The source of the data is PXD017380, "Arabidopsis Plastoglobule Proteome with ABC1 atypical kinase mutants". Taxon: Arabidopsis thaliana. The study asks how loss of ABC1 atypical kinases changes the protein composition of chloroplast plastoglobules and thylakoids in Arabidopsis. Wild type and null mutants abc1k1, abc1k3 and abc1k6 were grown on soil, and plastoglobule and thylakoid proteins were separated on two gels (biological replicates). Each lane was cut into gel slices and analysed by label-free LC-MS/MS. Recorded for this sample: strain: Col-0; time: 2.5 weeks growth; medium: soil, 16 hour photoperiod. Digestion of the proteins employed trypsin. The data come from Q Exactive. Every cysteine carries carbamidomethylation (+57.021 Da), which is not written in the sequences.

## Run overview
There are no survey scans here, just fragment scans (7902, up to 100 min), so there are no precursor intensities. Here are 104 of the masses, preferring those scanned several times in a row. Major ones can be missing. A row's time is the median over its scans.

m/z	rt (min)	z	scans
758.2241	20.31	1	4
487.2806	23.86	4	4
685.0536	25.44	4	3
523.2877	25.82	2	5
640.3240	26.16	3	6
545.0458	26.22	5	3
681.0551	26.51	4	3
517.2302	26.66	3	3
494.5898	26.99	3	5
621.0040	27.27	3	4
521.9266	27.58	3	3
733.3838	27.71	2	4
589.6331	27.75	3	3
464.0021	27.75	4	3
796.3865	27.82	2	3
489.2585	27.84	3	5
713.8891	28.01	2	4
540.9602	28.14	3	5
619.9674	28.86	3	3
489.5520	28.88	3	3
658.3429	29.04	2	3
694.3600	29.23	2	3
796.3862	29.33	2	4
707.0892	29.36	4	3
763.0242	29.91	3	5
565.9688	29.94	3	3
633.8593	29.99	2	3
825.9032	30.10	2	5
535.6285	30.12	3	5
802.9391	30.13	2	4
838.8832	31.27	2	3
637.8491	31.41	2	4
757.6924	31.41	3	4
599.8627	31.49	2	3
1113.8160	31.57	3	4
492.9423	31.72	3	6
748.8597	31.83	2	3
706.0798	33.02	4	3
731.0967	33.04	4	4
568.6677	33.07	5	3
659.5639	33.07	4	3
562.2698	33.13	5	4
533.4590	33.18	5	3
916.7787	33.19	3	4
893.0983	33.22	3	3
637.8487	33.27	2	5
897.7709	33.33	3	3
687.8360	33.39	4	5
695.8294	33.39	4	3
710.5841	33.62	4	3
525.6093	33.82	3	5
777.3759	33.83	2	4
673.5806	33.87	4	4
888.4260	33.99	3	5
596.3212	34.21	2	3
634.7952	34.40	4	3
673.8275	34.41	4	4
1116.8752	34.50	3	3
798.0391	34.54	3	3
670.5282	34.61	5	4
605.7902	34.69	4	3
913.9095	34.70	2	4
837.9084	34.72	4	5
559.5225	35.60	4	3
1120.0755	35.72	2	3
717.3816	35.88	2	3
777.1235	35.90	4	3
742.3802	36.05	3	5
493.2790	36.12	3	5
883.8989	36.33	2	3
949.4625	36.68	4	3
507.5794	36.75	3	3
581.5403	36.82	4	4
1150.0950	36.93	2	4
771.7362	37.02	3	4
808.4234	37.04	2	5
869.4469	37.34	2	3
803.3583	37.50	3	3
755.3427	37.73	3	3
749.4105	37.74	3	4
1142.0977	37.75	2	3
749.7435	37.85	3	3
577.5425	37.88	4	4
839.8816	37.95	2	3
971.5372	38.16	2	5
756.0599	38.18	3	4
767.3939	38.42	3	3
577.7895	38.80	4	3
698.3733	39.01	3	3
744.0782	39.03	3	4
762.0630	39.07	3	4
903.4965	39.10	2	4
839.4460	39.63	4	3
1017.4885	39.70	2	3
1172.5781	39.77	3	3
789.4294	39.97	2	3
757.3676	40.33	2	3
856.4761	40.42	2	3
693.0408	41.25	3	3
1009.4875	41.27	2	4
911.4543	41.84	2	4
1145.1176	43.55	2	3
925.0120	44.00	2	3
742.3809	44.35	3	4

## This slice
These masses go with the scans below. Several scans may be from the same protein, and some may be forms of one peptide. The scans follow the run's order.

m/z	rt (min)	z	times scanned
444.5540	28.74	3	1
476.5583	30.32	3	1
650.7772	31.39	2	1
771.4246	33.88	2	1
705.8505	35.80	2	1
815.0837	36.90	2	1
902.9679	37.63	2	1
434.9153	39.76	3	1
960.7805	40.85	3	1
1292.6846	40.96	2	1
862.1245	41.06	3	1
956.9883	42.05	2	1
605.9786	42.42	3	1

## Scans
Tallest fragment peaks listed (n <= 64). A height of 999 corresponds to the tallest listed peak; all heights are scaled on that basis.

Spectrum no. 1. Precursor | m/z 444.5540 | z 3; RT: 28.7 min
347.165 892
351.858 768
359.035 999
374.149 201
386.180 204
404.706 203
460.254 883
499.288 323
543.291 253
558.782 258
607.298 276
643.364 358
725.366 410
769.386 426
Putative peptide: LTHFPEM[Oxidation]LDGR
Confidence in the match: high
Ions assigned:
y3+ +DGR 347.165
y4+ +L 460.254
y5+ +M[Oxidation] 607.298
b6+ 725.366
y5-CH4SO+ 543.291
y7-CH4SO+ 769.386
internal THF 386.180

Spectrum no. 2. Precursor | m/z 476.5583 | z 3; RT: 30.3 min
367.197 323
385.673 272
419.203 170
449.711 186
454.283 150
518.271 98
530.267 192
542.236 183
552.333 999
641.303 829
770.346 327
Putative peptide: FRDVVEQYYGK with an aluminium ion in place of three protons (+23.958 Da); the site is not settled
Confidence in the match: high
Ions assigned:
y3+ +YGK 367.197
y4+ +Y 530.267
b4+ 542.236
b5+ +V 641.303
b6+ +E 770.346
b6++ 385.673
b7++ +Q 449.711

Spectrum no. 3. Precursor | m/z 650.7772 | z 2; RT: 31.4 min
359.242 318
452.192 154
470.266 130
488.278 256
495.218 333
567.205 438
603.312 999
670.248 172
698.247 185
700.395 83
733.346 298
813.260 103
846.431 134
Putative peptide: unidentified

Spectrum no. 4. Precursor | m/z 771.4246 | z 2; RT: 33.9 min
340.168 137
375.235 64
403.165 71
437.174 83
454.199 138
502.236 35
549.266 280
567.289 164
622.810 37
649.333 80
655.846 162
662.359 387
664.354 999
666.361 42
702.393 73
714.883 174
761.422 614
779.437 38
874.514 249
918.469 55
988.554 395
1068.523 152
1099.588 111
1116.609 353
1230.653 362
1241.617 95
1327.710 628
Putative peptide: unknown

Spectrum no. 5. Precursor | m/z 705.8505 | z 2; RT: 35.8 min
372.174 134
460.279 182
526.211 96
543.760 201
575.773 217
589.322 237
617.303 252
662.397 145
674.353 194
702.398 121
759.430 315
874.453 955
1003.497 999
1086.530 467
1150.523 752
Putative peptide: LFM[Oxidation]EN[Deamidated]GIEELAK
Confidence in the match: very high
Ions assigned:
y4+ 460.279
y5+ +E 589.322
y6+ +I 702.398
y7+ +G 759.430
y8+ +N[Deamidated] 874.453
y9+ +E 1003.497
y10+ +M[Oxidation] 1150.523
y10++ 575.773
y10-CH4SO+ 1086.530

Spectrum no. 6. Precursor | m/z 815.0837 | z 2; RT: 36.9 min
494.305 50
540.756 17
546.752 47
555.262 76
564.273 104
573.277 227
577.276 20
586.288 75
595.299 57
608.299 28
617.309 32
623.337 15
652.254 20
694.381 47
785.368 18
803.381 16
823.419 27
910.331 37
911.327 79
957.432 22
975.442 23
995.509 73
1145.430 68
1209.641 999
Putative peptide: unidentified

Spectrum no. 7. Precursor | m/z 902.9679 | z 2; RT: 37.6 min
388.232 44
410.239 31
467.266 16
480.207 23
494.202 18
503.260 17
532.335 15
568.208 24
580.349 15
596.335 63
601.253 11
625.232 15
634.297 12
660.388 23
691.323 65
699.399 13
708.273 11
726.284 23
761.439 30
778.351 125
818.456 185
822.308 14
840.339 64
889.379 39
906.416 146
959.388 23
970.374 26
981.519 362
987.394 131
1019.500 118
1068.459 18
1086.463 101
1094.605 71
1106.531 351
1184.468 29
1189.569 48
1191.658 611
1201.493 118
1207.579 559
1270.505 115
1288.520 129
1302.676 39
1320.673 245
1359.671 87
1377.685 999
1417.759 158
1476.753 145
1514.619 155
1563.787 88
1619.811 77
Putative peptide: GLASVGLTSLQSGMDNVR
Confidence in the match: very high
Ions assigned:
y3+ +NVR 388.232
y4+ +D 503.260
y5+ +M 634.297
y6+ +G 691.323
y7+ +S 778.351
y8+ +Q 906.416
y9+ +L 1019.500
y10+ +S 1106.531
y11+ +T 1207.579
y12+ +L 1320.673
y13+ +G 1377.685
y14+ +V 1476.753
y15+ +S 1563.787
b8+ 699.399
b14+ 1302.676
y8-NH3+ 889.379
y11-H2O+ 1189.569
y13-H2O+ 1359.671
b5-H2O+ 410.239
b6-H2O+ 467.266
b7-H2O+ 580.349
Likely interfering peptide: NDNSHGTNFVDSPEPIYGTQFLPR (3+), giving b6+ 625.232, y5+ 660.388, b7+ 726.284, y6+ 761.439, y7+ 818.456, y8+ 981.519, b9+ 987.394, b10+ 1086.463, y9+ 1094.605, y10+ 1191.658, b11+ 1201.493, b12+ 1288.520, y12+ 1417.759, b14+ 1514.619, y14+ 1619.811

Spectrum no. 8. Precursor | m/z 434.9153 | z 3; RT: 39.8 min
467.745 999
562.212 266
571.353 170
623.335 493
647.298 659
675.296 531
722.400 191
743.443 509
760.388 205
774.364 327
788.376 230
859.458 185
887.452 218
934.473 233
Putative peptide: GVVLPDVPEILK, carrying an aluminium ion in place of three protons (+23.958 Da) at an undetermined site
Confidence in the match: low
Ions assigned:
y5+ 623.335
y6+ +V 722.400
y8+ +PD 934.473
y8++ 467.745
internal PDVPE[Cation:Al] 562.212
internal PDVPE[Cation:Al]I 675.296

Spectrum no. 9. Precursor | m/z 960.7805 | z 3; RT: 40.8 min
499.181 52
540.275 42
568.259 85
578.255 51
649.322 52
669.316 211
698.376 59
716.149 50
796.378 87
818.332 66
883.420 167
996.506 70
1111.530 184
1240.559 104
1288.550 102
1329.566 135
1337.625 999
Putative peptide: QVGGGWLAQDSDDLTPEDISFNSVSDK
Confidence in the match: high
Ions assigned:
y6+ 649.322
y7+ +F 796.378
y8+ +S 883.420
y9+ +I 996.506
y10+ +D 1111.530
y11+ +E 1240.559
y12+ +P 1337.625
y12++ 669.316
b13+ 1329.566
b6-NH3+ 568.259

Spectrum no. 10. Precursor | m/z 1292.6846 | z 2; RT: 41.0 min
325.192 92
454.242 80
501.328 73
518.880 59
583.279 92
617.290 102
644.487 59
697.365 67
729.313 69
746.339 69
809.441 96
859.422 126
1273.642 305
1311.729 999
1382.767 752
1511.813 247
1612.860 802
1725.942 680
Putative peptide: YPLNEELLTEAPNVNESAVQLIK
Confidence in the match: high
Ions assigned:
y12+ 1311.729
y13+ +A 1382.767
y14+ +E 1511.813
y15+ +T 1612.860
y16+ +L 1725.942
b5+ 617.290
b6+ +E 746.339
b7+ +L 859.422
b11+ 1273.642
b6-NH3+ 729.313

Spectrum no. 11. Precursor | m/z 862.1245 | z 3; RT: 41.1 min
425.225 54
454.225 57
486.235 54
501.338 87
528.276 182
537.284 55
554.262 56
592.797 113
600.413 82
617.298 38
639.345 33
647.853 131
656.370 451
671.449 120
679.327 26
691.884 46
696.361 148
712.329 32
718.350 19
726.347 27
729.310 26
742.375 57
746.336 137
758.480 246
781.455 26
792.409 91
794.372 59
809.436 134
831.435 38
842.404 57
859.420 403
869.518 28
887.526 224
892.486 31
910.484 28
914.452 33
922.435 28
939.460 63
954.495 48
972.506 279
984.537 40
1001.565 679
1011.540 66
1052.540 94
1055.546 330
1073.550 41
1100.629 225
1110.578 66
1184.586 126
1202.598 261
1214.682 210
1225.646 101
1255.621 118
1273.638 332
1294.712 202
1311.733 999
The same neutral mass as scan 10, at another charge and at about the same time. Shared peaks include that scan's b5+, b6+, b7+, b11+ and y12+.
Putative peptide: YPLNEELLTEAPNVNESAVQLIK
Confidence in the match: very high
Ions assigned:
y4+ 501.338
y5+ +V 600.413
y6+ +A 671.449
y7+ +S 758.480
y8+ +E 887.526
y9+ +N 1001.565
y10+ +V 1100.629
y11+ +N 1214.682
y12+ +P 1311.733
y12++ 656.370
y13++ +A 691.884
y18++ 984.537
b5+ 617.298
b6+ +E 746.336
b7+ +L 859.420
b8+ +L 972.506
b9+ +T 1073.550
b10+ +E 1202.598
b11+ +A 1273.638
y8-H2O+ 869.518
y12-NH3+ 1294.712
y12-NH3++ 647.853
b6-NH3+ 729.310
b7-NH3+ 842.404
b8-H2O+ 954.495
b9-H2O+ 1055.546
b10-H2O+ 1184.586
b11-H2O+ 1255.621
internal PNVNE 554.262
internal PLNEEL 696.361

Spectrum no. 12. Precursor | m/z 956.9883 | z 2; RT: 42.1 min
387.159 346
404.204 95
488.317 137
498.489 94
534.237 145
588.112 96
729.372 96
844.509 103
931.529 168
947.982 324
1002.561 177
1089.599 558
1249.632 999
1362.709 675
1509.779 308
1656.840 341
Putative peptide: QQFFLCSASLQDIISR
Confidence in the match: very high
Ions assigned:
y4+ 488.317
y8+ 931.529
y9+ +A 1002.561
y10+ +S 1089.599
y11+ +C 1249.632
y12+ +L 1362.709
y13+ +F 1509.779
y14+ +F 1656.840
b3-NH3+ 387.159
b4-NH3+ 534.237
prec-H2O++ 947.982

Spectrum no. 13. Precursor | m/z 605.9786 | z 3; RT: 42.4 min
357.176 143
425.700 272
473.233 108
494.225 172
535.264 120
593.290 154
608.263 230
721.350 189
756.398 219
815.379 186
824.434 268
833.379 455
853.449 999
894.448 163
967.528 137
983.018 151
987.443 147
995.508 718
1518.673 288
Putative peptide: LGVAEVQELPFFDTVK + an aluminium ion in place of three protons (+23.958 Da) (site open)
Confidence in the match: low
Ions assigned:
y6+ 756.398
y7+ +P 853.449
b5+ 494.225
b6+ +V 593.290
b7+ +Q 721.350
internal VQE 357.176

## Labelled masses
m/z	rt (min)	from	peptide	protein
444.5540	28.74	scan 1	LTHFPEM[Oxidation]LDGR	MGS-like domain-containing protein (A0A5S9X4B6)
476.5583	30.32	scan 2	FRDVVEQYYGK plus an aluminium ion in place of three protons (+23.958 Da), site not determined	SIR
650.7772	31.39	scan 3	unknown	-
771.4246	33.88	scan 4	unknown	-
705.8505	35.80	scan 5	LFM[Oxidation]EN[Deamidated]GIEELAK	NIR1
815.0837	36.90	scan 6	unknown	-
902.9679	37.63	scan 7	GLASVGLTSLQSGMDNVR	NIR1
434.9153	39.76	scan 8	GVVLPDVPEILK + an aluminium ion in place of three protons (+23.958 Da) (site open) (only a guess)	NIR1, if the peptide is right
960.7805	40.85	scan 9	QVGGGWLAQDSDDLTPEDISFNSVSDK	MGS-like domain-containing protein (A0A5S9X4B6)
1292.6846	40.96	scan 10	YPLNEELLTEAPNVNESAVQLIK	SIR
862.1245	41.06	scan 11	YPLNEELLTEAPNVNESAVQLIK	SIR
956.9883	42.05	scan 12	QQFFLCSASLQDIISR	PHS2
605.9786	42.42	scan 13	LGVAEVQELPFFDTVK with an aluminium ion in place of three protons (+23.958 Da) (unlocalised) (only a guess)	GLDP1, if the peptide is right

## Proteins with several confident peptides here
- Scans 1 and 9: 2 peptides of MGS-like domain-containing protein (At2g35040, A0A5S9X4B6). These scans cover residues 121-131 and 449-475 of its 596 residues.
- Scans 2, 10 and 11: 2 peptides of Assimilatory sulfite reductase (ferredoxin), chloroplastic (SIR, Q9LZ66). These scans cover residues 89-111 and 390-400 of its 642 residues.
- Scans 5 and 7: 2 peptides of Ferredoxin--nitrite reductase, chloroplastic (NIR1, Q39161). These scans cover residues 82-93 and 185-202 of its 586 residues. Scan 8 may belong here too.